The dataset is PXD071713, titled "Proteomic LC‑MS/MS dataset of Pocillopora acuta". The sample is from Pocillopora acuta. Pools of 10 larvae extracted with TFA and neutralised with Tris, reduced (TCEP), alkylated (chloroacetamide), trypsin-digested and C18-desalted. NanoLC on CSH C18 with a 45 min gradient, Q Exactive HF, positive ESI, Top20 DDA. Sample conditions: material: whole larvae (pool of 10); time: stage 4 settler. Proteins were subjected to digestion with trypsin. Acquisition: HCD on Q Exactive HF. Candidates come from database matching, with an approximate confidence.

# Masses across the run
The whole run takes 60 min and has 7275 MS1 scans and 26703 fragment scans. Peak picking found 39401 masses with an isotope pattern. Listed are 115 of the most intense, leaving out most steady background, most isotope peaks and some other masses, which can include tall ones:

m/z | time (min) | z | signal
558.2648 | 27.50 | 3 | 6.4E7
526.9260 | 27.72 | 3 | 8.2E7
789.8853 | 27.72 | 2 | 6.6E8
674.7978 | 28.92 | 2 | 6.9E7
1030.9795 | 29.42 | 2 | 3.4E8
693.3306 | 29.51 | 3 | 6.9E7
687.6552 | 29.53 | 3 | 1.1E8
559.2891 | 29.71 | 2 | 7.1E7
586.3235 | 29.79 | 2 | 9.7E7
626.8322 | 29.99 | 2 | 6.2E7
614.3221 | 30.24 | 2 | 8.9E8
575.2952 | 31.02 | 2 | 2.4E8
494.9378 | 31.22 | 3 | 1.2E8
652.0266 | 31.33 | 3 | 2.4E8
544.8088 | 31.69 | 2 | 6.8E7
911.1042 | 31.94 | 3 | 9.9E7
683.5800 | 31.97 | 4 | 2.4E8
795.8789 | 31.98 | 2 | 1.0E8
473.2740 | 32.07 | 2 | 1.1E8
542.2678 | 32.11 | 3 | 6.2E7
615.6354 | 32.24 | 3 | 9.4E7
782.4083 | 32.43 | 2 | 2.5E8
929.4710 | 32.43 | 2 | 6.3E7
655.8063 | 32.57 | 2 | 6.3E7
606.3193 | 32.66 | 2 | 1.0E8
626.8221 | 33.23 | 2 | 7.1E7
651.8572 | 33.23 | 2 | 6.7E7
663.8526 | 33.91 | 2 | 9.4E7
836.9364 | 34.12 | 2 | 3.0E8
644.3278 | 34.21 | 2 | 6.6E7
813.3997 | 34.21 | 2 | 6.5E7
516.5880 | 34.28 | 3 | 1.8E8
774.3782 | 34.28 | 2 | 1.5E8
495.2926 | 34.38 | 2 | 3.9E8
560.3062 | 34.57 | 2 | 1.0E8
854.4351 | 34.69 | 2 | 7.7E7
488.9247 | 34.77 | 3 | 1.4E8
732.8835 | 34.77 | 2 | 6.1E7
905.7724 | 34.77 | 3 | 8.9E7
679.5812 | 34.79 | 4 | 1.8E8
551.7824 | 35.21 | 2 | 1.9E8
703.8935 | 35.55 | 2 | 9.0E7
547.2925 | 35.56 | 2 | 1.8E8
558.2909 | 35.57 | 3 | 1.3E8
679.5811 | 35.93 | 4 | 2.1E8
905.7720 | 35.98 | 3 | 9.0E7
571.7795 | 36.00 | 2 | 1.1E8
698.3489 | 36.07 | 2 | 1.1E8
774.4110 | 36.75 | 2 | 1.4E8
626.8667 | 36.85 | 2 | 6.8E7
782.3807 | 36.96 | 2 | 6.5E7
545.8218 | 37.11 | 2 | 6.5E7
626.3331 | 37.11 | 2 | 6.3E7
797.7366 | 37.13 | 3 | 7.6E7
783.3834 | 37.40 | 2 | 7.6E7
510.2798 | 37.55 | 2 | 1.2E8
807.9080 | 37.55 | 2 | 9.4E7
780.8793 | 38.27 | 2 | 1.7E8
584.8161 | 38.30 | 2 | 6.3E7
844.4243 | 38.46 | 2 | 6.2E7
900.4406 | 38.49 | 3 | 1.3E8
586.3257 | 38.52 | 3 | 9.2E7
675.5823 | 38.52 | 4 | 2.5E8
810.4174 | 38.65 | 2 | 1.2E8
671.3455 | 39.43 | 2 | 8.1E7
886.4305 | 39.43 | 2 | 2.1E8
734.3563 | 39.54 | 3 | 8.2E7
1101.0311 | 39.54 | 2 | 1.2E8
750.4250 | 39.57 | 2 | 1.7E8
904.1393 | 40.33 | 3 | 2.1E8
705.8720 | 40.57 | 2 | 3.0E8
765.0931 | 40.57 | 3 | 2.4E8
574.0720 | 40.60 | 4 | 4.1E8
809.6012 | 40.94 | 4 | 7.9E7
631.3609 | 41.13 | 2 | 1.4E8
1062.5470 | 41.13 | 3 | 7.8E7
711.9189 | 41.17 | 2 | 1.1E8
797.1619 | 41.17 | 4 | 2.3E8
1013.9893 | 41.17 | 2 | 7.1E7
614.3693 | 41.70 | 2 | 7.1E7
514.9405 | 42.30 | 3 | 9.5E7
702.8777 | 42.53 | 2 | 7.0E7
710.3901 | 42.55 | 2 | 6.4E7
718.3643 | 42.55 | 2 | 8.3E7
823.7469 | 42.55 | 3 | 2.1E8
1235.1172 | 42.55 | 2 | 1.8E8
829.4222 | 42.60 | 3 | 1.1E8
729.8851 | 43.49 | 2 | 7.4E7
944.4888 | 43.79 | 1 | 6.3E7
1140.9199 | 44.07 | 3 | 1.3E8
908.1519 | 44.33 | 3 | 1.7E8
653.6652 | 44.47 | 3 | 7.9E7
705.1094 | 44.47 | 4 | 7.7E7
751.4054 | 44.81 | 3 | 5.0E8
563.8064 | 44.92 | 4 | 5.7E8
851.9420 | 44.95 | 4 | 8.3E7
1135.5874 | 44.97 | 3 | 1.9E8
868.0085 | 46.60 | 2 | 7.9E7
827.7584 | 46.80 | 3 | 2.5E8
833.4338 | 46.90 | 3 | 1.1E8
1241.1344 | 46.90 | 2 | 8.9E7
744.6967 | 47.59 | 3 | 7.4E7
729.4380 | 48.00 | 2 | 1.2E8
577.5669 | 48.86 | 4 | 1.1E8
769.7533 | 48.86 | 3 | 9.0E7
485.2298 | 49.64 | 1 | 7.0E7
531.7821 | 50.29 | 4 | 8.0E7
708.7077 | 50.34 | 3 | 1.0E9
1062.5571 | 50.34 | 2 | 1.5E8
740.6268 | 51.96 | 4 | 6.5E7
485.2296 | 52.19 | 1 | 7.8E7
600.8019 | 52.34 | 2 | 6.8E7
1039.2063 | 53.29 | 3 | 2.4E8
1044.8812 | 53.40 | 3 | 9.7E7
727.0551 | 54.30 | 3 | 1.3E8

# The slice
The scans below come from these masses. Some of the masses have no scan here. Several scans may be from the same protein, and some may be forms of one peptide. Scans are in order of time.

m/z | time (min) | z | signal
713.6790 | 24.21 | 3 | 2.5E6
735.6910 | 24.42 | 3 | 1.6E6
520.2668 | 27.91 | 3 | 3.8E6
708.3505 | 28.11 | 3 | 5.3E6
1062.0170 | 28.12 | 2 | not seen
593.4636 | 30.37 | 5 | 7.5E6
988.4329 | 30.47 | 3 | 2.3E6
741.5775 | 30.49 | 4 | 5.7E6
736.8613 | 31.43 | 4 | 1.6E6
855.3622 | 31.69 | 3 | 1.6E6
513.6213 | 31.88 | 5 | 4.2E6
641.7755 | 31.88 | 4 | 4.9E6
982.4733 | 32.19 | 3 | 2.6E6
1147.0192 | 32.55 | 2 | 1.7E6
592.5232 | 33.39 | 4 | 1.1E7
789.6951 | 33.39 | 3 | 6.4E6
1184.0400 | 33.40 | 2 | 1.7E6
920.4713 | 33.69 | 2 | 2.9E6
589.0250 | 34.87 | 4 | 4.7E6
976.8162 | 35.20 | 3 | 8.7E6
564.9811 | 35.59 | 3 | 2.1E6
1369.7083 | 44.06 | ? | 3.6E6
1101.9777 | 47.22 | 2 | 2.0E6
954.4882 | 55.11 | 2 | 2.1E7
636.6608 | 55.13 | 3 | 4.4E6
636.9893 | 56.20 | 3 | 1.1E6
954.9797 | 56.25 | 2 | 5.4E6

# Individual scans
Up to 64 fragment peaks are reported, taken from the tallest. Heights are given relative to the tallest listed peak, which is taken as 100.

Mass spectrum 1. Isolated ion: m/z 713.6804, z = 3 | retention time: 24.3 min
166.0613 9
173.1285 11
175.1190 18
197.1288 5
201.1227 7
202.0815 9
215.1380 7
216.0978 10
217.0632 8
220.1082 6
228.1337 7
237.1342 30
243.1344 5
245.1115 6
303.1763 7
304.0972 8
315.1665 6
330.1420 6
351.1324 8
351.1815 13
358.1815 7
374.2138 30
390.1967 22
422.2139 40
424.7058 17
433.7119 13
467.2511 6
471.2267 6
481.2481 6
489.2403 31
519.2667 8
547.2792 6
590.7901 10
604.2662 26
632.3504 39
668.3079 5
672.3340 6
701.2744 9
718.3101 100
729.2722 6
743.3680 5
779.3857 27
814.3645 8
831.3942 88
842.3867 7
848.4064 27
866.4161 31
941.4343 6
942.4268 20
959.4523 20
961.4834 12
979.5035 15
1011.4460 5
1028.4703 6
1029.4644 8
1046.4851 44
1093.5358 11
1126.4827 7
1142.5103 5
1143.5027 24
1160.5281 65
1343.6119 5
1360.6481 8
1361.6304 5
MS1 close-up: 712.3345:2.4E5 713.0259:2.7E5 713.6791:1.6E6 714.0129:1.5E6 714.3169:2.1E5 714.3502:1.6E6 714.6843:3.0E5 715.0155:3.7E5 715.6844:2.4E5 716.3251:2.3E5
Identified fragments:
175.12,y1 +R
303.18,y2 +Q
374.21,y3 +A
489.24,y4 +D
604.27,y5 +D
718.31,y6 +N
831.39,y7 +L
959.45,y8 +Q
1046.49,y9 +S
1160.53,y10 +N
1360.65,y12 +SL
237.13,b2 +VH
422.21,b4 +NA
519.27,b5 +P
632.35,b6 +I
779.39,b7 +M[+15.9949]
390.20,b7 2+
866.42,b8 +S
433.71,b8 2+
979.50,b9 +L
1093.54,b10 +N
547.28,b10 2+
590.79,b11 2+ +S
471.23,y4-H2O
814.36,y7-NH3
941.43,y8-H2O
942.43,y8-NH3
1028.47,y9-H2O
1029.46,y9-NH3
1142.51,y10-H2O
1143.50,y10-NH3
1343.61,y12-NH3
848.41,b8-H2O
424.71,b8-H2O 2+
961.48,b9-H2O
481.25,b9-H2O 2+
173.13,int SL-CO
201.12,int SL
202.08,int NS
216.10,int SQ
228.13,int LN
315.17,int SLN
330.14,int NSQ
358.18,int PIM[+15.9949]
672.33,int PIM[+15.9949]SLN
Leading candidate: VHNAPIM[+15.9949]SLNSQLNDDAQR
Certainty: 99%

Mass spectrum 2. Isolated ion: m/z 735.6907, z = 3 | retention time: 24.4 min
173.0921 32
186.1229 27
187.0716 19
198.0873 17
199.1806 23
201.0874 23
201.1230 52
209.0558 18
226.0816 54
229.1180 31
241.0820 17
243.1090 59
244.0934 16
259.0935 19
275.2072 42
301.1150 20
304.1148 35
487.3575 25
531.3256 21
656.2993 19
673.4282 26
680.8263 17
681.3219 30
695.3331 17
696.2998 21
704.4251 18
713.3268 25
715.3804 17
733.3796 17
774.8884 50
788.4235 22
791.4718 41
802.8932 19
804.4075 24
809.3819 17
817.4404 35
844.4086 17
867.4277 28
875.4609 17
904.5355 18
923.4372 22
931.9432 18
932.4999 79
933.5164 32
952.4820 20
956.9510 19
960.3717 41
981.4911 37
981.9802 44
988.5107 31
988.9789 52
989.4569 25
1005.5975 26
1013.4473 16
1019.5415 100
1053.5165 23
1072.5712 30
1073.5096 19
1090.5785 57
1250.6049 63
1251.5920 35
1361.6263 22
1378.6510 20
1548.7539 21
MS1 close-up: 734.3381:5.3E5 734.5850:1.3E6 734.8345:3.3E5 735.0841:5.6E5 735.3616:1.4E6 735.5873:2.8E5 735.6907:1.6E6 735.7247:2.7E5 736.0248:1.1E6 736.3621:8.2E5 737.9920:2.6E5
Identified fragments:
275.21,y2 +KK
487.36,y4 +LV
673.43,y6 +AD
932.50,y9 +GSD
1019.54,y10 +S
1090.58,y11 +A
1250.60,y12 +C[+57.0215]
1378.65,y13 +Q
1548.75,y15 +GL
774.89,y15 2+
981.49,y19 2+
243.11,b2 +NQ
656.30,b6
713.33,b7 +G
1072.57,y11-H2O
1361.63,y13-NH3
680.83,y13-H2O 2+
681.32,y13-NH3 2+
226.08,b2-NH3
696.30,b7-NH3
809.38,b8-NH3
187.07,int GE
201.12,int DL-CO
229.12,int DL
244.09,int EN
301.12,int GEN
Leading candidate: NQGENLGLQC[+57.0215]ASGSDADLVKK as its M+1 isotope
Certainty: 99%

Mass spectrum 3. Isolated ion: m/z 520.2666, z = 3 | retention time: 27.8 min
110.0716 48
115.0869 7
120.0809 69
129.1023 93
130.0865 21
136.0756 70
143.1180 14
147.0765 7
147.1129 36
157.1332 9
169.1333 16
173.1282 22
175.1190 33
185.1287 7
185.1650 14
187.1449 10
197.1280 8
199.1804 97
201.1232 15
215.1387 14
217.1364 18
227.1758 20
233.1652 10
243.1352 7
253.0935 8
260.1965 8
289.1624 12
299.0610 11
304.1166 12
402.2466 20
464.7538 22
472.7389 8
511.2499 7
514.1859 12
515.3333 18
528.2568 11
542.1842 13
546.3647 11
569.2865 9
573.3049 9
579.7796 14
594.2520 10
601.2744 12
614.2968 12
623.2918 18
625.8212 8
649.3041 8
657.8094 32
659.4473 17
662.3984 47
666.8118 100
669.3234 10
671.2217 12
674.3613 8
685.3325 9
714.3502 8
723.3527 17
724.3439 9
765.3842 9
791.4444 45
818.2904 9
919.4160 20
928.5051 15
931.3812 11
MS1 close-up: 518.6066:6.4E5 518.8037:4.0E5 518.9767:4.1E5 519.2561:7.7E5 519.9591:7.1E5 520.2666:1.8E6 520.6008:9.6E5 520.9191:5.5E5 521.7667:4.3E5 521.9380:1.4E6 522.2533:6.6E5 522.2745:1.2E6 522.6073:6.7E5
Identified fragments:
175.12,y1 +R
289.16,y2 +N
402.25,y3 +I
515.33,y4 +I
662.40,y5 +F
791.44,y6 +E
928.51,y7 +H
464.75,y7 2+
579.78,y9 2+ +DD
623.29,y10 2+ +S
666.81,y11 2+ +S
723.35,y12 2+ +I
227.18,b2 +LI
614.30,y10-H2O 2+
657.81,y11-H2O 2+
714.35,y12-H2O 2+
199.18,a2
173.13,int IS-CO
201.12,int IS
253.09,int DH
110.07,H immonium
120.08,F immonium
Leading candidate: LISSDDHEFIINR
Certainty: 99%

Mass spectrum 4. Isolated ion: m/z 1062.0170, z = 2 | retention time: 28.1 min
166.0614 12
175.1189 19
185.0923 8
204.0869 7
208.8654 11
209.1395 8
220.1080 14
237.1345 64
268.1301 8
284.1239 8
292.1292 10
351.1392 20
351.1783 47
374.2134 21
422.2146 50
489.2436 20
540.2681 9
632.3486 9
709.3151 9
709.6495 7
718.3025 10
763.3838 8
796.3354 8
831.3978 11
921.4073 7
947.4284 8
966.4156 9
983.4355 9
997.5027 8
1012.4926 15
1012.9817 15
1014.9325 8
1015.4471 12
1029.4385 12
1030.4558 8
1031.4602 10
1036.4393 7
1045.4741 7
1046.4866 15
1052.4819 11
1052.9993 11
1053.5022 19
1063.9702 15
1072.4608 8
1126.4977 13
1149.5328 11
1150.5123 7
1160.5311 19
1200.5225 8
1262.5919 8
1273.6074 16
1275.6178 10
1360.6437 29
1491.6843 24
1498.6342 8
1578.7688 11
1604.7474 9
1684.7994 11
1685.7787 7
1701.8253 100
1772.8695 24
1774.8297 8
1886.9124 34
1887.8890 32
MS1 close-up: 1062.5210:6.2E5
Relative to scan 1, this peptide measures about 16.00 Da lighter. Recurring here: that scan's y1, y3, y4, y6, y7, y9, y10 and y12. Shifted by that mass: that scan's b7 to 763.38.
Identified fragments:
175.12,y1 +R
374.21,y3 +AQ
489.24,y4 +D
718.30,y6 +ND
831.40,y7 +L
1046.49,y9 +SQ
1160.53,y10 +N
1273.61,y11 +L
1360.64,y12 +S
1491.68,y13 +M
1604.75,y14 +I
1701.83,y15 +P
1772.87,y16 +A
1886.91,y17 +N
1012.49,y18 2+ +H
237.13,b2 +VH
351.18,b3 +N
422.21,b4 +A
632.35,b6 +PI
763.38,b7 +M
1684.80,y15-NH3
1275.62,b12-NH3
209.14,a2
1053.00,parent-H2O 2+
1053.50,parent-NH3 2+
Leading candidate: VHNAPIMSLNSQLNDDAQR
Certainty: 99%

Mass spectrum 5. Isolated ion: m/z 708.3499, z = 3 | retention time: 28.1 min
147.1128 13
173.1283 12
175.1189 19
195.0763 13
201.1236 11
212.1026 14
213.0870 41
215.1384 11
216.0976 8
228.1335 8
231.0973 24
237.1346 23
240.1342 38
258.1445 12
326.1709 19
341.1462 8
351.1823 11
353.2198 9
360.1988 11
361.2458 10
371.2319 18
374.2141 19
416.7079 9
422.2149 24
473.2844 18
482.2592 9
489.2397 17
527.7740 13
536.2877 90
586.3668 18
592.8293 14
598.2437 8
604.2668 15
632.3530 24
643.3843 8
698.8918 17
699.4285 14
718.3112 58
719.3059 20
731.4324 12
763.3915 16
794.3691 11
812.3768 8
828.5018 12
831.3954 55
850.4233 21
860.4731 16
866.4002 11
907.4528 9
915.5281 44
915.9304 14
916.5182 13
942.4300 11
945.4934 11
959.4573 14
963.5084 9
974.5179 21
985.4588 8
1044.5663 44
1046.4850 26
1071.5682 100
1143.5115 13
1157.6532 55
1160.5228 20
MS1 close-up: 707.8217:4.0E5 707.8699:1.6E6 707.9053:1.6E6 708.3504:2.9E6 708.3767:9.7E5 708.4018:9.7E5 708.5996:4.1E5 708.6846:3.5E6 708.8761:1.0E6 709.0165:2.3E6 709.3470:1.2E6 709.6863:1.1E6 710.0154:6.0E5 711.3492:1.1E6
Same neutral mass as scan 4, in a different charge state and at about the same time. Shared peaks include scan 4's b7, y1, y3, y4, y6, y7, y9 and y10.
Identified fragments:
175.12,y1 +R
374.21,y3 +AQ
489.24,y4 +D
604.27,y5 +D
718.31,y6 +N
831.40,y7 +L
959.46,y8 +Q
1046.49,y9 +S
1160.52,y10 +N
237.13,b2 +VH
422.21,b4 +NA
632.35,b6 +PI
763.39,b7 +M
850.42,b8 +S
963.51,b9 +L
482.26,b9 2+
942.43,y8-NH3
1143.51,y10-NH3
794.37,y14-NH3 2+
416.71,b8-H2O 2+
945.49,b9-H2O
Leading candidate: VHNAPIMSLNSQLNDDAQR
Certainty: 99%
Further peaks fit a co-eluting peptide: ETLPNEQELTIK, 2+, precursor 707.87. Ions: y1 147.11, b2 231.10, y3 361.25, y6 731.43, b7 812.38, y7 860.47, y8 974.52, y9 1071.57

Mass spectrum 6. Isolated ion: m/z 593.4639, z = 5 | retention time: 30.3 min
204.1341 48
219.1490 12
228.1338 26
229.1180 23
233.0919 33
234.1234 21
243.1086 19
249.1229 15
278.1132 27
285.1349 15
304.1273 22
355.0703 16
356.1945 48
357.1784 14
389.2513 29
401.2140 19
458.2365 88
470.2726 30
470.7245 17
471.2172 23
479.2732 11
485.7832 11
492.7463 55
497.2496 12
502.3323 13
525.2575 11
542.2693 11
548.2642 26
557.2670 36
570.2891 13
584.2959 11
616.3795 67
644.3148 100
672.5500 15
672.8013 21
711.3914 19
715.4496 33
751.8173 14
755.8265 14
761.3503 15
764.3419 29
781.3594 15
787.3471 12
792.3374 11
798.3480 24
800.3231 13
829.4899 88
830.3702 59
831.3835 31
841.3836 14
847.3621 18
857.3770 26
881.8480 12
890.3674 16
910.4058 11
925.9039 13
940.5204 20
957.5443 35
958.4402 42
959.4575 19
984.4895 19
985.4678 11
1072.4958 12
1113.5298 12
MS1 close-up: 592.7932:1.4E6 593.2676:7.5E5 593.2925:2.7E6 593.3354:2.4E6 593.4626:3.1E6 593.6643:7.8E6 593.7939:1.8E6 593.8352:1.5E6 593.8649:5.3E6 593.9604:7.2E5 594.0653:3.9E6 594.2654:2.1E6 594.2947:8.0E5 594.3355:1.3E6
Identified fragments:
204.13,y2 +GK
711.39,y6
356.19,y6 2+
984.49,y9 +GSE
492.75,y9 2+
1113.53,y10 +E
557.27,y10 2+
764.34,y15 2+
857.38,y16 2+ +W
761.35,y20 3+
278.11,b2 +YN
890.37,b14 2+
548.26,y10-H2O 2+
755.83,y15-NH3 2+
881.85,b14-NH3 2+
471.22,int FHW
Leading candidate: YNFEQFHFHWGGNDAEGSEHRVDGK
Certainty: 90%

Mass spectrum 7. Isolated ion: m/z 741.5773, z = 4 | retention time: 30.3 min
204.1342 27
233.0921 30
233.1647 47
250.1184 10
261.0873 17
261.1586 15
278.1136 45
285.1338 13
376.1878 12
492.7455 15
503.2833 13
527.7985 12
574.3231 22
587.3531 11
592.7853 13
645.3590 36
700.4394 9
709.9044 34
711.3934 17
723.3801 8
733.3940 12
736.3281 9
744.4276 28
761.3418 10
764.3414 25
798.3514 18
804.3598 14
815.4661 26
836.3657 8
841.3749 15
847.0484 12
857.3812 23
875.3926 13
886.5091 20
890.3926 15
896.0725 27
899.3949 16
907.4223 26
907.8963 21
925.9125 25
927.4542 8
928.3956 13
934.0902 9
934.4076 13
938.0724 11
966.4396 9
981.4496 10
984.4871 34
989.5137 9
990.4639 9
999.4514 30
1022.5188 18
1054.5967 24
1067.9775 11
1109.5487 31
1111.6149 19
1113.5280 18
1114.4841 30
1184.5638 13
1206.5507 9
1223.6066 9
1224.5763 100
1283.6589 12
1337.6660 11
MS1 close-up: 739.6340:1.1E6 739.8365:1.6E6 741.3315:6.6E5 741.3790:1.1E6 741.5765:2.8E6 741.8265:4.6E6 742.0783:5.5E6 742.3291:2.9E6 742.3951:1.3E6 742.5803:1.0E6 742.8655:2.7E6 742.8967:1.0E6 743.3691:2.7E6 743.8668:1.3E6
The same neutral mass as scan 6, at another charge and at about the same time. Recurring here: scan 6's y2, y6, y9, y9 2+, y10, y15 2+, y16 2+ and y20 3+.
Identified fragments:
204.13,y2 +GK
711.39,y6
927.45,y8 +SE
984.49,y9 +G
492.75,y9 2+
1113.53,y10 +E
1184.56,y11 +A
592.79,y11 2+
764.34,y15 2+
857.38,y16 2+ +W
925.91,y17 2+ +H
999.45,y18 2+ +F
1067.98,y19 2+ +H
761.34,y20 3+ +F
847.05,y22 3+ +EQ
896.07,y23 3+ +F
934.09,y24 3+ +N
278.11,b2 +YN
261.09,b2-NH3
250.12,a2
Leading candidate: YNFEQFHFHWGGNDAEGSEHRVDGK
Certainty: 99%

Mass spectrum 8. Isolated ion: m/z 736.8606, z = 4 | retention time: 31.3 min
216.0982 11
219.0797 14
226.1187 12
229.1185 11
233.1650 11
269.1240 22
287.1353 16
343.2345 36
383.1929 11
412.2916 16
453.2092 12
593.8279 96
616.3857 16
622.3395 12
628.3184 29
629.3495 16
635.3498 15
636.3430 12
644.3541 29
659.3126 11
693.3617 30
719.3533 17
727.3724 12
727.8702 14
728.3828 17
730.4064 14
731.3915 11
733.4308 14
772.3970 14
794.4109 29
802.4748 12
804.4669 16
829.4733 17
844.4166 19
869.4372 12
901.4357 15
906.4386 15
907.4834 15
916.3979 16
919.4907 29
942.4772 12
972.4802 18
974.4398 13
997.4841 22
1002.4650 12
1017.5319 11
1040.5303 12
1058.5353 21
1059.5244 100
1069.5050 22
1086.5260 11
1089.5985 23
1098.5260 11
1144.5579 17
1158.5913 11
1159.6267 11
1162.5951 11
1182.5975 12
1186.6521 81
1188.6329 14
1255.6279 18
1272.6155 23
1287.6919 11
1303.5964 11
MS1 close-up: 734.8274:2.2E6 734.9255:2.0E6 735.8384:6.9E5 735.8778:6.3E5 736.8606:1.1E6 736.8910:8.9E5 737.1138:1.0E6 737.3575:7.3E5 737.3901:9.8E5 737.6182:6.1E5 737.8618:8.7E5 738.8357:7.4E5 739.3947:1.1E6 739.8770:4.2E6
Identified fragments:
636.34,y6
693.36,y7 +G
794.41,y8 +T
907.48,y9 +L
869.44,b8
997.48,b9 +Q
1144.56,b10 +F
1272.62,b11 +Q
233.17,a2
Leading candidate: FLNNGHSVQFQPSPGNPSELTGGM[+15.9949]LTAK
Certainty: 90%

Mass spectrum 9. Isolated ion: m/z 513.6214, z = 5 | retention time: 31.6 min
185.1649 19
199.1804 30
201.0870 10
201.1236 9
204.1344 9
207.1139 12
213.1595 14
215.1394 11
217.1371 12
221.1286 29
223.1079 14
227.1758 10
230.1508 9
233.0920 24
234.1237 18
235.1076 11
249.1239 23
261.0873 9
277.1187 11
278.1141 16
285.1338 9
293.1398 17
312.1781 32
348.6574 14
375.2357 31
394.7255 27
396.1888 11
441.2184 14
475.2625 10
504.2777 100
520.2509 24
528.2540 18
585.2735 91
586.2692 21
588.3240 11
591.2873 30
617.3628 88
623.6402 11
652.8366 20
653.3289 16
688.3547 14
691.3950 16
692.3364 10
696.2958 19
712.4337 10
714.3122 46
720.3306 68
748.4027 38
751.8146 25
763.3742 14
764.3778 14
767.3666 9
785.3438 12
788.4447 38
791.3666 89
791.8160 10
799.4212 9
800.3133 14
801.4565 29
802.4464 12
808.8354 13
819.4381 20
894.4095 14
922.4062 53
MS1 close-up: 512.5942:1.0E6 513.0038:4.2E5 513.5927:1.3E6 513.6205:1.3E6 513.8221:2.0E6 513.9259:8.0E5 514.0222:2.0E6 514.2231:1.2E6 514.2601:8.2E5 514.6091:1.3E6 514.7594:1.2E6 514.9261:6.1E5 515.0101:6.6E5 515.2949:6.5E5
Compared with scan 7, this peptide measures about 399.21 Da lighter. The peaks in common include scan 7's b2. Moved by the same mass, divided by the ion's charge: that scan's y6 to 312.18 (y2 here), y8 to 528.25 (y4 here), y9 to 585.27 (y5 here), y9 2+ to 293.14 (y5 2+ here), y10 to 714.31 (y6 here).
Identified fragments:
312.18,y2 +HR
441.22,y3 +E
528.25,y4 +S
585.27,y5 +G
293.14,y5 2+
714.31,y6 +E
785.34,y7 +A
278.11,b2 +YN
696.30,y6-H2O
348.66,y6-H2O 2+
261.09,b2-NH3
Leading candidate: YNFEQFHFHWGGNDAEGSEHR
Certainty: 90%
Further peaks fit a co-eluting peptide: RYAEAEAMIESLR, 3+, precursor 513.59. Ions: y3 375.24, y4 504.28, b4 520.25, b5 591.29, y5 617.36, b6 720.33, y6 748.40, b7 791.37, y7 819.44, b8 922.41

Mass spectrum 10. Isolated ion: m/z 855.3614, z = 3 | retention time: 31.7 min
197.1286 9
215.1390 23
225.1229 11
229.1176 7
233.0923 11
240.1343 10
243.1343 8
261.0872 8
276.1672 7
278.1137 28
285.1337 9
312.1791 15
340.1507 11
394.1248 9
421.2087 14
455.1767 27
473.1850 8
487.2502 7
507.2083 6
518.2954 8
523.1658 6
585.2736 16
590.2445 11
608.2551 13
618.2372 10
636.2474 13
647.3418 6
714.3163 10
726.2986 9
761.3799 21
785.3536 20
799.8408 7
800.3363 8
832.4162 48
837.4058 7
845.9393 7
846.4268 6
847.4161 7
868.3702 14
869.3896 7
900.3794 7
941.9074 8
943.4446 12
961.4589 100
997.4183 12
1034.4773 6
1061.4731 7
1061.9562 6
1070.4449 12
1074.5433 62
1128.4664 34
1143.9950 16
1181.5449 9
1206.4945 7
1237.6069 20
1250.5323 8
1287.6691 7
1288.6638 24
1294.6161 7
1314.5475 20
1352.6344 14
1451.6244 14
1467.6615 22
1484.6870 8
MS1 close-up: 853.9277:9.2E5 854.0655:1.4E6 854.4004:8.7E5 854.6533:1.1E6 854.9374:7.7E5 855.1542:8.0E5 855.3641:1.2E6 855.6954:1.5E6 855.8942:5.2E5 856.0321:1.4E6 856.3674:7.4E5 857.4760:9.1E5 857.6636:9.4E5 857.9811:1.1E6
The same neutral mass as scan 9, in a different charge state and at about the same time. Shared peaks include that scan's b2, y2, y5, y6 and y7.
Identified fragments:
312.18,y2 +HR
585.27,y5 +GSE
714.32,y6 +E
785.35,y7 +A
900.38,y8 +D
1128.47,y11 +GGN
1314.55,y12 +W
799.84,y14 2+ +FH
868.37,y15 2+ +H
941.91,y16 2+ +F
1070.44,y18 2+ +EQ
1144.00,y19 2+ +F
278.11,b2 +YN
1250.53,b9
997.42,y17-NH3 2+
261.09,b2-NH3
800.34,y14 2+ isotope
Leading candidate: YNFEQFHFHWGGNDAEGSEHR
Certainty: 99%
Further peaks fit a co-eluting peptide: ELDDYIEANEELTR, 2+, precursor 855.40. Ions: b2 243.13, y2 276.17, b4 473.19, y4 518.30, b5 636.25, y6 761.38, y7 832.42, y8 961.46, y9 1074.54, y10 1237.61, y11 1352.63, y12 1467.66

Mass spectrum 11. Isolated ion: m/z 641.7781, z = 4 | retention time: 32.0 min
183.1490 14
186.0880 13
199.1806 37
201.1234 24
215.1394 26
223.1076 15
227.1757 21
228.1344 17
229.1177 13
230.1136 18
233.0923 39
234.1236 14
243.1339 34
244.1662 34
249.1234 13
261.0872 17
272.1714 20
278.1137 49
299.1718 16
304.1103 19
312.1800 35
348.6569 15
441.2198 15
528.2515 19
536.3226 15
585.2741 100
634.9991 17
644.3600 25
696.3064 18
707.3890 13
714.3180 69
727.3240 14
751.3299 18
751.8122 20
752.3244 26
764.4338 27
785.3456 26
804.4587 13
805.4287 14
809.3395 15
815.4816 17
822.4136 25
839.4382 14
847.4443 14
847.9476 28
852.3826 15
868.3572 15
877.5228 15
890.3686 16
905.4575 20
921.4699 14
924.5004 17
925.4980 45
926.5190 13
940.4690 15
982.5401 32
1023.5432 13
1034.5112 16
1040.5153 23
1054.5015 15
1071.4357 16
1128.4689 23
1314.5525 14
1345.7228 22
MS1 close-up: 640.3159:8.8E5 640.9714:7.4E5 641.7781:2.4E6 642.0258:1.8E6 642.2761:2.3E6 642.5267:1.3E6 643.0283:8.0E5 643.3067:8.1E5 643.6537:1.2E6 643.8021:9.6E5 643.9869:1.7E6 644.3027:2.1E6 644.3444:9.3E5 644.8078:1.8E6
Same neutral mass as scan 9, at another charge and at about the same time. The peaks in common include that scan's b2, y2, y3, y4, y5, y6 and y7.
Identified fragments:
312.18,y2 +HR
441.22,y3 +E
528.25,y4 +S
585.27,y5 +G
714.32,y6 +E
785.35,y7 +A
1071.44,y10 +GND
1128.47,y11 +G
1314.55,y12 +W
278.11,b2 +YN
890.37,b14 2+
696.31,y6-H2O
348.66,y6-H2O 2+
261.09,b2-NH3
Leading candidate: YNFEQFHFHWGGNDAEGSEHR
Certainty: 90%

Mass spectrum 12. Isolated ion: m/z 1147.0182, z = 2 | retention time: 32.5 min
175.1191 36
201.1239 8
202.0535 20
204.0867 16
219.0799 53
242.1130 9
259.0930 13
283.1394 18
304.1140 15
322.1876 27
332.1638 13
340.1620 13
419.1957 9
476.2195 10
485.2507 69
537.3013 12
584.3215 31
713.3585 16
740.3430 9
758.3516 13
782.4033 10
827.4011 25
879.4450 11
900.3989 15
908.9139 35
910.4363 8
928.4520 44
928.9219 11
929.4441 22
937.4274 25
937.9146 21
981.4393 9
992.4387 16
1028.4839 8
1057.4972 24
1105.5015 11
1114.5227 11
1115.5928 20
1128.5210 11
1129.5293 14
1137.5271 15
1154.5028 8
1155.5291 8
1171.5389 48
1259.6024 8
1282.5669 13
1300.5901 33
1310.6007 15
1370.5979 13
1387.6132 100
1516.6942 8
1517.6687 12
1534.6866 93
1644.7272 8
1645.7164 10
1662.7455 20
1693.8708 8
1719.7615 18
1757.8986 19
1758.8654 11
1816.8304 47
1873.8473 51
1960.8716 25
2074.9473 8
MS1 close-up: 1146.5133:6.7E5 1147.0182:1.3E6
Identified fragments:
175.12,y1 +R
322.19,y2 +F
485.25,y3 +Y
584.32,y4 +V
713.36,y5 +E
827.40,y6 +N
928.45,y7 +T
1057.50,y8 +E
1171.54,y9 +N
1300.59,y10 +E
1387.61,y11 +S
1534.69,y12 +F
1662.75,y13 +Q
1719.76,y14 +G
1816.83,y15 +P
908.91,y15 2+
1873.85,y16 +G
937.43,y16 2+
1960.87,y17 +S
219.08,b2 +AM[+15.9949]
332.16,b3 +L
419.20,b4 +S
476.22,b5 +G
758.35,b8 +PGQ
910.44,y7-H2O
1154.50,y9-NH3
1282.57,y10-H2O
1370.60,y11-NH3
1517.67,y12-NH3
1644.73,y13-H2O
1645.72,y13-NH3
900.40,y15-NH3 2+
1028.48,y18-H2O 2+
740.34,b8-H2O
1114.52,parent-CH4SO 2+
201.12,int LS
242.11,int SGP
283.14,int PGQ
340.16,int GPGQ
Leading candidate: AM[+15.9949]LSGPGQFSENETNEVYFR as its M+1 isotope
Certainty: 99%

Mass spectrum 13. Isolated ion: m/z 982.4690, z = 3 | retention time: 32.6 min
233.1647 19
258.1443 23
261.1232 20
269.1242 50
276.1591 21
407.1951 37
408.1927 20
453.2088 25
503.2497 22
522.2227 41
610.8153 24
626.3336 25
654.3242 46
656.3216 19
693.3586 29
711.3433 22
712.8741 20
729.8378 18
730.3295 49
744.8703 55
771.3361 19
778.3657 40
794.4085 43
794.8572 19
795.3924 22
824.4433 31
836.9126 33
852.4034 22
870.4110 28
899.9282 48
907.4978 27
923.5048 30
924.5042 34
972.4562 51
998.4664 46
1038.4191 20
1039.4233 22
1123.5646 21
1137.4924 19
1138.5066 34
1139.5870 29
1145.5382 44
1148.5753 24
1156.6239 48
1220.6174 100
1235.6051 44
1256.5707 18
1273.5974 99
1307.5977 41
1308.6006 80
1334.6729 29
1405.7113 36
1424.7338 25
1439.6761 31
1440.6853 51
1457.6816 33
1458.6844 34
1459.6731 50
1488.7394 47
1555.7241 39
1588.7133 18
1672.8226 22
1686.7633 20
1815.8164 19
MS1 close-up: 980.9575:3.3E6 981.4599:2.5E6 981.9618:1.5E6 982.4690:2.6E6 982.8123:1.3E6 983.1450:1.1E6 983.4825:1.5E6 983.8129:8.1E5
Compared with scan 8, the neutral mass is about 0.97 Da heavier. Recurring here: scan 8's y7, y8 and y9. Shifted by that mass: scan 8's b8 to 870.41, b9 to 998.47, b10 to 1145.54, b11 to 1273.60.
Identified fragments:
693.36,y7
794.41,y8 +T
907.50,y9 +L
1123.56,y11 +SE
1220.62,y12 +P
610.82,y12 2+
1334.67,y13 +N
1488.74,y15 +PG
744.87,y15 2+
1672.82,y17 +PS
836.91,y17 2+
771.34,b7
870.41,b8 +V
998.47,b9 +Q
1145.54,b10 +F
1273.60,b11 +Q
1457.68,b13 +PS
1156.62,y12-CH4SO
1424.73,y15-CH4SO
712.87,y15-CH4SO 2+
852.40,b8-H2O
1256.57,b11-NH3
1439.68,b13-H2O
233.16,a2
269.12,int PGN
453.21,int PSPGN
1440.69,b13-H2O isotope
1458.68,b13 isotope
Leading candidate: FLNN[+0.9840]GHSVQFQPSPGNPSELTGGM[+15.9949]LTAK
Certainty: 75%
Other candidates: FLN[+0.9840]NGHSVQFQPSPGNPSELTGGM[+15.9949]LTAK (10%)
The fragments leave the site open.

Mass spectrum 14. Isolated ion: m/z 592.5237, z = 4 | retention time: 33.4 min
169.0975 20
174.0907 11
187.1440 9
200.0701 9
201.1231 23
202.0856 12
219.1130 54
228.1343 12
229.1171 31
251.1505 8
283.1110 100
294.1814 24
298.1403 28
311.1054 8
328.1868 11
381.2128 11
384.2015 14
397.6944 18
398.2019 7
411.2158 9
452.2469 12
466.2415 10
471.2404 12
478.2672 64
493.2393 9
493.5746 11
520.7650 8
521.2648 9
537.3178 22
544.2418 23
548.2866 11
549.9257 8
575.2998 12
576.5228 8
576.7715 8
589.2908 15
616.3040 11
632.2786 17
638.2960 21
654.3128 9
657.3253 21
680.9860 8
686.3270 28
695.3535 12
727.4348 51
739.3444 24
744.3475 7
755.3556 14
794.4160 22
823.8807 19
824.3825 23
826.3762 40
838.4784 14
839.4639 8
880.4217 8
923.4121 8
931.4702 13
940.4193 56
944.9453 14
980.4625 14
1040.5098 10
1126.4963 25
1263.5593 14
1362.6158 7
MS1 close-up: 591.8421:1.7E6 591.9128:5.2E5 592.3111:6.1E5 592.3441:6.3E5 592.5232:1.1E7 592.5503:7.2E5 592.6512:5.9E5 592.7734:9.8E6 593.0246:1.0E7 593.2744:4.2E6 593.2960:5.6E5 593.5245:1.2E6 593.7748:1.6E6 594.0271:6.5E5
Identified fragments:
294.18,y2 +FK
381.21,y3 +S
478.27,y4 +P
638.30,y5 +C[+57.0215]
739.34,y6 +T
826.38,y7 +S
940.42,y8 +N
1126.50,y9 +W
1263.56,y10 +H
632.28,y10 2+
1362.62,y11 +V
755.36,y12 2+ +F
823.88,y13 2+ +H
880.42,y14 2+ +L
944.95,y15 2+ +E
980.46,y16 2+ +A
686.33,y17 3+ +P
311.11,b2 +M[+15.9949]Y
544.24,b5-CH4SO
657.33,b6-CH4SO
283.11,a2
576.52,parent-CH4SO 4+
169.10,int PA
251.15,int LH
298.14,int PAE
384.20,int HFV
521.26,int HFVH
548.29,int PAELH
695.35,int PAELHF
576.77,parent-CH4SO 4+ isotope
824.38,y13 2+ isotope
Leading candidate: M[+15.9949]YPAELHFVHWNSTC[+57.0215]PSFK
Certainty: 99%

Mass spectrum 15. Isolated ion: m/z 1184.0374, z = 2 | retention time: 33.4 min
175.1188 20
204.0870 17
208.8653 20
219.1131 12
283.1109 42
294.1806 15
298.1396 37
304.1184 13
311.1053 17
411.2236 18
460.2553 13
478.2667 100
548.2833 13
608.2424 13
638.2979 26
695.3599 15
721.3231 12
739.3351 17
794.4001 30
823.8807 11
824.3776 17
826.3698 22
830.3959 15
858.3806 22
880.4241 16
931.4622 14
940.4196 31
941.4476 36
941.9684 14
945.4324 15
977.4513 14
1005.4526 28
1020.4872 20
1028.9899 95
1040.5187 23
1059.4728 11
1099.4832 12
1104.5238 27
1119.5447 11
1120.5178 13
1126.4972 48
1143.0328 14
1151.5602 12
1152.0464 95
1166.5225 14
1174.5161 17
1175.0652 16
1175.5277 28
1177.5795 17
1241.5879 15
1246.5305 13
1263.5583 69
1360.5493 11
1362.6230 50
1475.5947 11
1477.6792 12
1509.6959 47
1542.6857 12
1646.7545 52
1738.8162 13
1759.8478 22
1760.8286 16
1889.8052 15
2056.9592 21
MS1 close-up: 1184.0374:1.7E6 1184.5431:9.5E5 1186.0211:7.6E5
Same neutral mass as scan 14, in a different charge state and at about the same time. Recurring here: that scan's y6, y7, y8, y9, y10, y11, y13 2+ and y14 2+.
Identified fragments:
294.18,y2 +FK
478.27,y4 +PS
638.30,y5 +C[+57.0215]
739.34,y6 +T
826.37,y7 +S
940.42,y8 +N
1126.50,y9 +W
1263.56,y10 +H
1362.62,y11 +V
1509.70,y12 +F
1646.75,y13 +H
823.88,y13 2+
1759.85,y14 +L
880.42,y14 2+
2056.96,y17 +PAE
1028.99,y17 2+
311.11,b2 +M[+15.9949]Y
608.24,b5 +PAE
721.32,b6 +L
858.38,b7 +H
1005.45,b8 +F
1104.52,b9 +V
1241.59,b10 +H
1889.81,b15
460.26,y4-H2O
1246.53,y10-NH3
1020.49,y17-NH3 2+
941.45,b8-CH4SO
1040.52,b9-CH4SO
1177.58,b10-CH4SO
283.11,a2
977.45,a8
1152.05,parent-CH4SO 2+
1175.53,parent-NH3 2+
298.14,int PAE
411.22,int PAEL
548.28,int PAELH
824.38,y13 2+ isotope
Leading candidate: M[+15.9949]YPAELHFVHWNSTC[+57.0215]PSFK
Certainty: 99%

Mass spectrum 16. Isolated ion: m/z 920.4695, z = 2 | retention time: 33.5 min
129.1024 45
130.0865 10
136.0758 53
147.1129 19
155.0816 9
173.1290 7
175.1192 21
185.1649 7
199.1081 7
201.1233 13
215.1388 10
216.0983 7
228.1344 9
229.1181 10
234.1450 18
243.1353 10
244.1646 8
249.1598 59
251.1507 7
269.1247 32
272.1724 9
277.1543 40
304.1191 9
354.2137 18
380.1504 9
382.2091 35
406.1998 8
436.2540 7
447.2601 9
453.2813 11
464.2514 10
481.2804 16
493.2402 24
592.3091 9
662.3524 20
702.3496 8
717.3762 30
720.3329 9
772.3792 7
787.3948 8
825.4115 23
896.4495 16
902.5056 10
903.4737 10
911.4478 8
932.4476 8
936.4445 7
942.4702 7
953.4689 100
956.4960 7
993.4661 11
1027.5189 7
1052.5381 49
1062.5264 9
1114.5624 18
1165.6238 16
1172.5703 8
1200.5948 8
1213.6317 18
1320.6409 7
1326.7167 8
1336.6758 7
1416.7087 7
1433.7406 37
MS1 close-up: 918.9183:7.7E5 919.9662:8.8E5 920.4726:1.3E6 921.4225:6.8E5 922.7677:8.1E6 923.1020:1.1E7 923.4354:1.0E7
Identified fragments:
147.11,y1 +K
234.15,y2 +S
447.26,y4 +NV
662.35,y6 +SQ
825.41,y7 +Y
896.45,y8 +A
953.47,y9 +G
1052.54,y10 +V
1165.62,y11 +L
1336.68,y13 +GN
1433.74,y14 +P
717.38,y14 2+
277.15,b2 +YL
406.20,b3 +E
787.39,b7
129.10,y1-H2O
130.09,y1-NH3
936.44,y9-NH3
1416.71,y14-NH3
249.16,a2
911.45,parent-NH3 2+
155.08,int PG
215.14,int LE-CO
216.10,int SQ
228.13,int NL
243.14,int LE
269.12,int PGN
382.21,int PGNL
481.28,int PGNLV
136.08,Y immonium
Leading candidate: YLEPGNLVGAYSQNVSK as its M+1 isotope
Certainty: 99%

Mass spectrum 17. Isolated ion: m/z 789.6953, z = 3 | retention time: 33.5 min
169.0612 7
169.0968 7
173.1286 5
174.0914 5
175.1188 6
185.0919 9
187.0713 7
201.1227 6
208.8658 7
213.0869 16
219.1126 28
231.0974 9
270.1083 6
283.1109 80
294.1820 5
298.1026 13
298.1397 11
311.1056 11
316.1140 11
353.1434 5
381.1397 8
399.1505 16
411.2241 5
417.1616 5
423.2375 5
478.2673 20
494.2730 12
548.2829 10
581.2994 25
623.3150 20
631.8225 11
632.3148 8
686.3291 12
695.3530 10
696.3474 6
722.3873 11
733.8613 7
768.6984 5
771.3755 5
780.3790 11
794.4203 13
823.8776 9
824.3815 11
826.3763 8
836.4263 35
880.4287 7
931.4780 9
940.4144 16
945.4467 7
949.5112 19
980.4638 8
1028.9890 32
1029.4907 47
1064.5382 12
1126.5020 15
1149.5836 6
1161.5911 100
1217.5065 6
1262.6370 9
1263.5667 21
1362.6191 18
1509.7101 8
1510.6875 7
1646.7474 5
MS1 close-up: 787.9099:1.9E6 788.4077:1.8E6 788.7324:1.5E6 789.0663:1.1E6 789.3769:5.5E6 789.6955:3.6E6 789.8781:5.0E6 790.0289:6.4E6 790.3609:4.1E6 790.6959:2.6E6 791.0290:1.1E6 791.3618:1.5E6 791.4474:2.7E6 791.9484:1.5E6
Same neutral mass as scan 14, at another charge and at about the same time. Recurring here: that scan's y8, y9, y10, y11, y13 2+, y14 2+, y16 2+ and y17 3+.
Identified fragments:
294.18,y2 +FK
478.27,y4 +PS
826.38,y7 +STC[+57.0215]
940.41,y8 +N
1126.50,y9 +W
1263.57,y10 +H
1362.62,y11 +V
1509.71,y12 +F
1646.75,y13 +H
823.88,y13 2+
880.43,y14 2+ +L
980.46,y16 2+ +AE
1028.99,y17 2+ +P
686.33,y17 3+
311.11,b2 +M[+15.9949]Y
283.11,a2
298.14,int PAE
411.22,int PAEL
548.28,int PAELH
695.35,int PAELHF
824.38,y13 2+ isotope
1029.49,y17 2+ isotope
Leading candidate: M[+15.9949]YPAELHFVHWNSTC[+57.0215]PSFK
Certainty: 99%

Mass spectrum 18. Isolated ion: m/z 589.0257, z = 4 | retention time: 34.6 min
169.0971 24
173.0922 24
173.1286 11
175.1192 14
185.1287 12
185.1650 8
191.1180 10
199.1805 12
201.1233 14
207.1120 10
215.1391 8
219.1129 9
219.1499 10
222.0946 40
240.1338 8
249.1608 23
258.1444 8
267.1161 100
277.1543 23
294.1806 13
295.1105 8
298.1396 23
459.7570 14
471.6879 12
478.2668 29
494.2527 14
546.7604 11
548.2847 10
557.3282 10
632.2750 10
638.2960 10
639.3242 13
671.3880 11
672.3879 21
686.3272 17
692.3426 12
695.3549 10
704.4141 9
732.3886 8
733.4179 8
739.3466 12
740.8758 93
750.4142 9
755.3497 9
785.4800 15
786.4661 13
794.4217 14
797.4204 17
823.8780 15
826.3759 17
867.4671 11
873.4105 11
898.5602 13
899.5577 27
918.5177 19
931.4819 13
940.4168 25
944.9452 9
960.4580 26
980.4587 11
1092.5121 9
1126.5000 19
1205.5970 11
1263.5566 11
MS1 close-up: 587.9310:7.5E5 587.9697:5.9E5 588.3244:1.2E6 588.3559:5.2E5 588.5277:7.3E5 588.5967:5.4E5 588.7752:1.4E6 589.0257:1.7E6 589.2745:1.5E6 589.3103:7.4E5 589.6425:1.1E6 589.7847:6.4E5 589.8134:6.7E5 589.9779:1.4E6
Identified fragments:
294.18,y2 +FK
478.27,y4 +PS
638.30,y5 +C[+57.0215]
739.35,y6 +T
826.38,y7 +S
940.42,y8 +N
1126.50,y9 +W
1263.56,y10 +H
755.35,y12 2+ +FV
823.88,y13 2+ +H
944.95,y15 2+ +EL
980.46,y16 2+ +A
686.33,y17 3+ +P
295.11,b2 +MY
277.15,y2-NH3
267.12,a2
298.14,int PAE
548.28,int PAELH
695.35,int PAELHF
Leading candidate: MYPAELHFVHWNSTC[+57.0215]PSFK as its M+2 isotope
Certainty: 99%

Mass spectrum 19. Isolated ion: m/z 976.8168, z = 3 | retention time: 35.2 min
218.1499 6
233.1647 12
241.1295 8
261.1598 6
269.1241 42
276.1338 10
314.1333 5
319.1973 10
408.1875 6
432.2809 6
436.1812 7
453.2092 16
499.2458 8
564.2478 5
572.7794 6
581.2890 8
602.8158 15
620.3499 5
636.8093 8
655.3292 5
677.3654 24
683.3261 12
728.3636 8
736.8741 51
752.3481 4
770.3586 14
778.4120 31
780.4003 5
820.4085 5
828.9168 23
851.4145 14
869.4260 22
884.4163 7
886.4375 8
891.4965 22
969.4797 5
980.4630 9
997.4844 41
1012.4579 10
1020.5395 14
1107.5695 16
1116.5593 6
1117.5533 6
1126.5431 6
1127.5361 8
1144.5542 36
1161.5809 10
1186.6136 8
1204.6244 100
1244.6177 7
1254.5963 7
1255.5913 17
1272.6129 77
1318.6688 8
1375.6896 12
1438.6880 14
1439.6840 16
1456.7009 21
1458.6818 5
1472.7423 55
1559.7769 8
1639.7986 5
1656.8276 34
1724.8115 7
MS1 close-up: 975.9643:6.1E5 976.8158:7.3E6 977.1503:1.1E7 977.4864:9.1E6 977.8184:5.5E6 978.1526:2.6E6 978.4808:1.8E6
Compared with scan 8, the neutral mass is about 15.98 Da lighter. The peaks in common include scan 8's b8, b9, b10 and b11. Shifted by that mass: that scan's y6 to 620.35, y7 to 677.37, y8 to 778.41, y9 to 891.50.
Identified fragments:
218.15,y2 +AK
319.20,y3 +T
432.28,y4 +L
620.35,y6 +GM
677.37,y7 +G
778.41,y8 +T
891.50,y9 +L
1020.54,y10 +E
1107.57,y11 +S
1204.62,y12 +P
602.82,y12 2+
1318.67,y13 +N
1375.69,y14 +G
1472.74,y15 +P
736.87,y15 2+
1559.78,y16 +S
1656.83,y17 +P
828.92,y17 2+
261.16,b2 +FL
683.33,b6
770.36,b7 +S
869.43,b8 +V
997.48,b9 +Q
499.25,b9 2+
1144.55,b10 +F
572.78,b10 2+
1272.61,b11 +Q
636.81,b11 2+
1456.70,b13 +PS
1724.81,b16 +PGN
1126.54,b21 2+
1186.61,y12-H2O
728.36,y15-NH3 2+
1639.80,y17-NH3
820.41,y17-NH3 2+
752.35,b7-H2O
851.41,b8-H2O
980.46,b9-NH3
1127.54,b10-NH3
1254.60,b11-H2O
1255.59,b11-NH3
1438.69,b13-H2O
233.16,a2
655.33,a6
1116.56,a10
1244.62,a11
269.12,int PGN
276.13,int QF
314.13,int PSE
453.21,int PSPGN
1117.55,a10 isotope
1439.68,b13-H2O isotope
Leading candidate: FLNNGHSVQFQPSPGNPSELTGGMLTAK
Certainty: 99%

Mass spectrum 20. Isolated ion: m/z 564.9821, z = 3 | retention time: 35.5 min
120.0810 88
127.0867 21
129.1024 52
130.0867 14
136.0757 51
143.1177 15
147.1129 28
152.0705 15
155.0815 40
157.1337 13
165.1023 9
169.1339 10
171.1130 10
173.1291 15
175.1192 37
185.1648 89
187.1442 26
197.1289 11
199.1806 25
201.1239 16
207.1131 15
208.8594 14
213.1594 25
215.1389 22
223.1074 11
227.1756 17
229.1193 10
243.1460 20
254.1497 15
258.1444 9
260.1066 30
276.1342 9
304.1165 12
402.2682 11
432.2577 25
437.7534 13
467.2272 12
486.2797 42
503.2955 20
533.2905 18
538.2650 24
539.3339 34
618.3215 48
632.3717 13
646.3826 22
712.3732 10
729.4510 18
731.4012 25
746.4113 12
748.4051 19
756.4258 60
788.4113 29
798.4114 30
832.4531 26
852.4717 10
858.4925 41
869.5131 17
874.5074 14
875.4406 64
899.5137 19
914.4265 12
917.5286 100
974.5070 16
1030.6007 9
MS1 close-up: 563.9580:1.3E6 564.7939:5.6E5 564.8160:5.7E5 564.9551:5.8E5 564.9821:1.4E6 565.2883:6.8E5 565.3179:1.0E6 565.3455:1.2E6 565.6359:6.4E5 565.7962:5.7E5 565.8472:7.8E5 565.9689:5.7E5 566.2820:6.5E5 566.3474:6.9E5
Identified fragments:
175.12,y1 +R
503.30,y4 +TNL
618.32,y5 +D
731.40,y6 +L
832.45,y7 +T
201.12,b2 +SI
467.23,b4 +HE
538.27,b5 +A
748.41,b7 +PL
243.15,y4-H2O 2+
173.13,a2
Leading candidate: SIHEAPLLTLDTNLR
Certainty: 99%

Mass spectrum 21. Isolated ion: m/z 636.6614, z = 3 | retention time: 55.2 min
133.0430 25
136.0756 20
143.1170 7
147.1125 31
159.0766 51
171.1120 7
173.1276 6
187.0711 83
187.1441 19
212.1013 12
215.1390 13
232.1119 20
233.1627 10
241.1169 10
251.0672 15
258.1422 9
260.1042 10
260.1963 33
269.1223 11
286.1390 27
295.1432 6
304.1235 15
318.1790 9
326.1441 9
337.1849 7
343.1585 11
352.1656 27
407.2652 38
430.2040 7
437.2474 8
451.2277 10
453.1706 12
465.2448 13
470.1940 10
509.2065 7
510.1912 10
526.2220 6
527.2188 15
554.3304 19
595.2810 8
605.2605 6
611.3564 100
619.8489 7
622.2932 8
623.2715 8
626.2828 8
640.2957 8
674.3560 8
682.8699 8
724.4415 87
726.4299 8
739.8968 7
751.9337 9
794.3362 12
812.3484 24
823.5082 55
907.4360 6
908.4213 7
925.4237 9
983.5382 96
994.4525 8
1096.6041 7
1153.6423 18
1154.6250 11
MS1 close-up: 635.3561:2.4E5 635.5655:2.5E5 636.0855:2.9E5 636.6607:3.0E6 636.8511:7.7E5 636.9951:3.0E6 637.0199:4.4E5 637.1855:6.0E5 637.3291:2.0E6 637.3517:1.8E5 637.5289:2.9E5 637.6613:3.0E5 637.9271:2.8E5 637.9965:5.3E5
Identified fragments:
147.11,y1 +K
260.20,y2 +L
407.27,y3 +F
554.33,y4 +F
611.36,y5 +G
724.44,y6 +L
823.51,y7 +V
983.54,y8 +C[+57.0215]
1096.60,y9 +L
1153.64,y10 +G
682.87,y12 2+ +PN
739.90,y14 2+ +GG
187.07,b2 +DA
286.14,b3 +V
343.16,b4 +G
812.35,b10
925.42,b11 +L
674.36,y12-NH3 2+
526.22,b7-H2O
623.27,b8-H2O
794.34,b10-H2O
907.44,b11-H2O
908.42,b11-NH3
159.08,a2
258.14,a3
143.12,int AV-CO
171.11,int AV
212.10,int PN
232.11,int C[+57.0215]V-CO
260.10,int C[+57.0215]V
269.12,int GPN
295.14,int FF
318.18,int LGF
326.14,int GGPN
352.17,int GFF
133.04,C(cam) immonium
Leading candidate: DAVGSGGPNGLC[+57.0215]VLGFFLK
Certainty: 99%

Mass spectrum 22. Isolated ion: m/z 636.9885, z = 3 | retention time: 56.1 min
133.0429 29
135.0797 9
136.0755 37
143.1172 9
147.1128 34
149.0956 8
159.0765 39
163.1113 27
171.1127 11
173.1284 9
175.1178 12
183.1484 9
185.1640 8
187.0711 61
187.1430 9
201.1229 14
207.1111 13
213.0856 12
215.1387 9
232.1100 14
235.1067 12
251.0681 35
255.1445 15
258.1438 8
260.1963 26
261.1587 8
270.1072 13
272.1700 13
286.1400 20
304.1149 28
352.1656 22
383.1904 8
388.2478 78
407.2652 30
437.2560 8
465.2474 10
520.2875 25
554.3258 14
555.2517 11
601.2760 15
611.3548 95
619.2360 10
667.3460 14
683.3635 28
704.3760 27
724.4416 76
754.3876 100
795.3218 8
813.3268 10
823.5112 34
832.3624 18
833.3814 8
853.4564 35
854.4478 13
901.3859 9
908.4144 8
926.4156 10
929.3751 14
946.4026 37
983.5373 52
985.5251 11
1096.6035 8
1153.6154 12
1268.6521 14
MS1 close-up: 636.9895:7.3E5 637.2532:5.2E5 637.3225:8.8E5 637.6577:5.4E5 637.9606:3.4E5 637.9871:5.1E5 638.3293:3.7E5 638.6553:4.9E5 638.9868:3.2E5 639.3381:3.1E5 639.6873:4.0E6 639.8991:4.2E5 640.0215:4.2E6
Compared with scan 21, this peptide measures about 0.98 Da heavier. Shared peaks include that scan's y1, y2, y3, y4, y5, y6, y7 and y8. Shifted by that mass, divided by the ion's charge: that scan's b10 to 813.33, b11 to 926.42, y12 2+ to 683.36.
Identified fragments:
147.11,y1 +K
260.20,y2 +L
407.27,y3 +F
554.33,y4 +F
611.35,y5 +G
724.44,y6 +L
823.51,y7 +V
983.54,y8 +C[+57.0215]
1268.65,y11 +N[+0.9840]GL
683.36,y12 2+ +P
187.07,b2 +DA
286.14,b3 +V
813.33,b10
926.42,b11 +L
795.32,b10-H2O
908.41,b11-H2O
159.08,a2
258.14,a3
143.12,int AV-CO
171.11,int AV
213.09,int PN[+0.9840]
261.16,int FL
270.11,int GPN[+0.9840]
352.17,int GFF
383.19,int PN[+0.9840]GL
465.25,int LGFF
133.04,C(cam) immonium
Leading candidate: DAVGSGGPN[+0.9840]GLC[+57.0215]VLGFFLK
Certainty: 95%

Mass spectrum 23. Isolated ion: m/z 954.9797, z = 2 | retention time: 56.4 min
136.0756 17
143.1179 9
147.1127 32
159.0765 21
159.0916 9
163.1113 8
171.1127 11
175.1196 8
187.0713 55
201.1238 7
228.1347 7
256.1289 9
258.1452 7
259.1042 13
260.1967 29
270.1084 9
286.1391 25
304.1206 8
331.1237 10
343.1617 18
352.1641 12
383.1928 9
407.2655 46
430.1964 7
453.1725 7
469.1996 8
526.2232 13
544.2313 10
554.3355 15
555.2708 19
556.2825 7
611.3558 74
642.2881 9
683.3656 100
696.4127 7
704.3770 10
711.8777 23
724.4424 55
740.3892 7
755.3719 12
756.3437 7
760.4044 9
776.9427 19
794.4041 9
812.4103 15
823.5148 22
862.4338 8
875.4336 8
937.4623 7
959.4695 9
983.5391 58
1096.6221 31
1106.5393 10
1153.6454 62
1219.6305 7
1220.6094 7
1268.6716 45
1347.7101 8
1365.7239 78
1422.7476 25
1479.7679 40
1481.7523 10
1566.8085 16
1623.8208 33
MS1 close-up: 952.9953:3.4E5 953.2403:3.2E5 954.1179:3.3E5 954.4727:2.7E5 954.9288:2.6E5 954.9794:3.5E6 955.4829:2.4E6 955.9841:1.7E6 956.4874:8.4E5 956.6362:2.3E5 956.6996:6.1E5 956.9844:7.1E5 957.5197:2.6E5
Same neutral mass as scan 22, in a different charge state and at about the same time. Recurring here: that scan's y3, y4, y5, y6, y7, y8, y11 and y12 2+.
Identified fragments:
147.11,y1 +K
260.20,y2 +L
407.27,y3 +F
554.34,y4 +F
611.36,y5 +G
724.44,y6 +L
823.51,y7 +V
983.54,y8 +C[+57.0215]
1096.62,y9 +L
1153.65,y10 +G
1268.67,y11 +N[+0.9840]
1365.72,y12 +P
683.37,y12 2+
1422.75,y13 +G
711.88,y13 2+
1479.77,y14 +G
740.39,y14 2+
1566.81,y15 +S
1623.82,y16 +G
812.41,y16 2+
187.07,b2 +DA
286.14,b3 +V
343.16,b4 +G
430.20,b5 +S
544.23,b7 +GG
469.20,b6-H2O
526.22,b7-H2O
159.08,a2
258.15,a3
143.12,int AV-CO
171.11,int AV
228.13,int AVG
259.10,int GSGG
270.11,int GPN[+0.9840]
352.16,int GFF
383.19,int PN[+0.9840]GL
642.29,int PN[+0.9840]GLC[+57.0215]V
Leading candidate: DAVGSGGPN[+0.9840]GLC[+57.0215]VLGFFLK
Certainty: 99%

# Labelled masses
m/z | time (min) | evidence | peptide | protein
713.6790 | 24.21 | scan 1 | VHNAPIM[+15.9949]SLNSQLNDDAQR | SCP domain-containing protein (A0A3M6U7Z6)
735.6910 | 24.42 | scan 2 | NQGENLGLQC[+57.0215]ASGSDADLVKK as its M+1 isotope | SCP domain-containing protein (A0A3M6U7Z6)
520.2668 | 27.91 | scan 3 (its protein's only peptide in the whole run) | LISSDDHEFIINR | Elongin-C (A0A3M6TTH7) (rests on one peptide)
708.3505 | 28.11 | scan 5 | VHNAPIMSLNSQLNDDAQR | SCP domain-containing protein (A0A3M6U7Z6)
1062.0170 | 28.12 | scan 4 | VHNAPIMSLNSQLNDDAQR | SCP domain-containing protein (A0A3M6U7Z6)
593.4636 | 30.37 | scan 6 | YNFEQFHFHWGGNDAEGSEHRVDGK | Carbonic anhydrase (A0AAU9WBN4)
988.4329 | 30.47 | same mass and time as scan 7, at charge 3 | YNFEQFHFHWGGNDAEGSEHRVDGK | Carbonic anhydrase (A0AAU9WBN4)
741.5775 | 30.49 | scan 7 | YNFEQFHFHWGGNDAEGSEHRVDGK | Carbonic anhydrase (A0AAU9WBN4)
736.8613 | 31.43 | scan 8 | FLNNGHSVQFQPSPGNPSELTGGM[+15.9949]LTAK | Carbonic anhydrase (A0AAU9WBN4)
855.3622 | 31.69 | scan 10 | YNFEQFHFHWGGNDAEGSEHR | Carbonic anhydrase (A0AAU9WBN4)
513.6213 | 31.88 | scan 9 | YNFEQFHFHWGGNDAEGSEHR | Carbonic anhydrase (A0AAU9WBN4)
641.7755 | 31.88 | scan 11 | YNFEQFHFHWGGNDAEGSEHR | Carbonic anhydrase (A0AAU9WBN4)
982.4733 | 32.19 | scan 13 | FLNN[+0.9840]GHSVQFQPSPGNPSELTGGM[+15.9949]LTAK (site uncertain) | Carbonic anhydrase (A0AAU9WBN4)
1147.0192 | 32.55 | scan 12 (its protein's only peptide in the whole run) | AM[+15.9949]LSGPGQFSENETNEVYFR as its M+1 isotope | Elongin-C (A0A3M6TTH7) (rests on one peptide)
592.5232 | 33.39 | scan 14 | M[+15.9949]YPAELHFVHWNSTC[+57.0215]PSFK | Carbonic anhydrase (A0AAU9WBN4)
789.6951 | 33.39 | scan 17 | M[+15.9949]YPAELHFVHWNSTC[+57.0215]PSFK | Carbonic anhydrase (A0AAU9WBN4)
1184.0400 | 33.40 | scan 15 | M[+15.9949]YPAELHFVHWNSTC[+57.0215]PSFK | Carbonic anhydrase (A0AAU9WBN4)
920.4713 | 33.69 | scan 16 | YLEPGNLVGAYSQNVSK as its M+1 isotope | SCP domain-containing protein (A0A3M6U7Z6)
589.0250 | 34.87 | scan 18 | MYPAELHFVHWNSTC[+57.0215]PSFK as its M+2 isotope | Carbonic anhydrase (A0AAU9WBN4)
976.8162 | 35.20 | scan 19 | FLNNGHSVQFQPSPGNPSELTGGMLTAK | Carbonic anhydrase (A0AAU9WBN4)
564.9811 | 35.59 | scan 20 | SIHEAPLLTLDTNLR | SCP domain-containing protein (A0A3M6U7Z6)
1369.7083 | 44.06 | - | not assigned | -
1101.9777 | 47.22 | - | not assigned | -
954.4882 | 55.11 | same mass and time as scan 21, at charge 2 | DAVGSGGPNGLC[+57.0215]VLGFFLK | Carbonic anhydrase (A0AAU9WBN4)
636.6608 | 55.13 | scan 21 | DAVGSGGPNGLC[+57.0215]VLGFFLK | Carbonic anhydrase (A0AAU9WBN4)
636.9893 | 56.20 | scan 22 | DAVGSGGPN[+0.9840]GLC[+57.0215]VLGFFLK | Carbonic anhydrase (A0AAU9WBN4)
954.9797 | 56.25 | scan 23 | DAVGSGGPN[+0.9840]GLC[+57.0215]VLGFFLK | Carbonic anhydrase (A0AAU9WBN4)

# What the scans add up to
- Scans 1, 2, 4, 5, 16 and 20: 4 peptides of SCP domain-containing protein (pdam_00009144, A0A3M6U7Z6, Pocillopora damicornis). These scans cover residues 502-520, 539-559, 623-639 and 1054-1068 of its 1219 residues.
- Scans 3 and 12: 2 peptides of Elongin-C (pdam_00012748, A0A3M6TTH7, Pocillopora damicornis). These scans cover residues 77-89 and 100-119 of its 168 residues.
- Scans 6, 7, 8, 9, 10, 11, 13, 14, 15, 17, 18, 19, 21, 22 and 23: 5 peptides of Carbonic anhydrase (PMEA_00002679, A0AAU9WBN4, Pocillopora meandrina). These scans cover residues 58-148 of its 301 residues.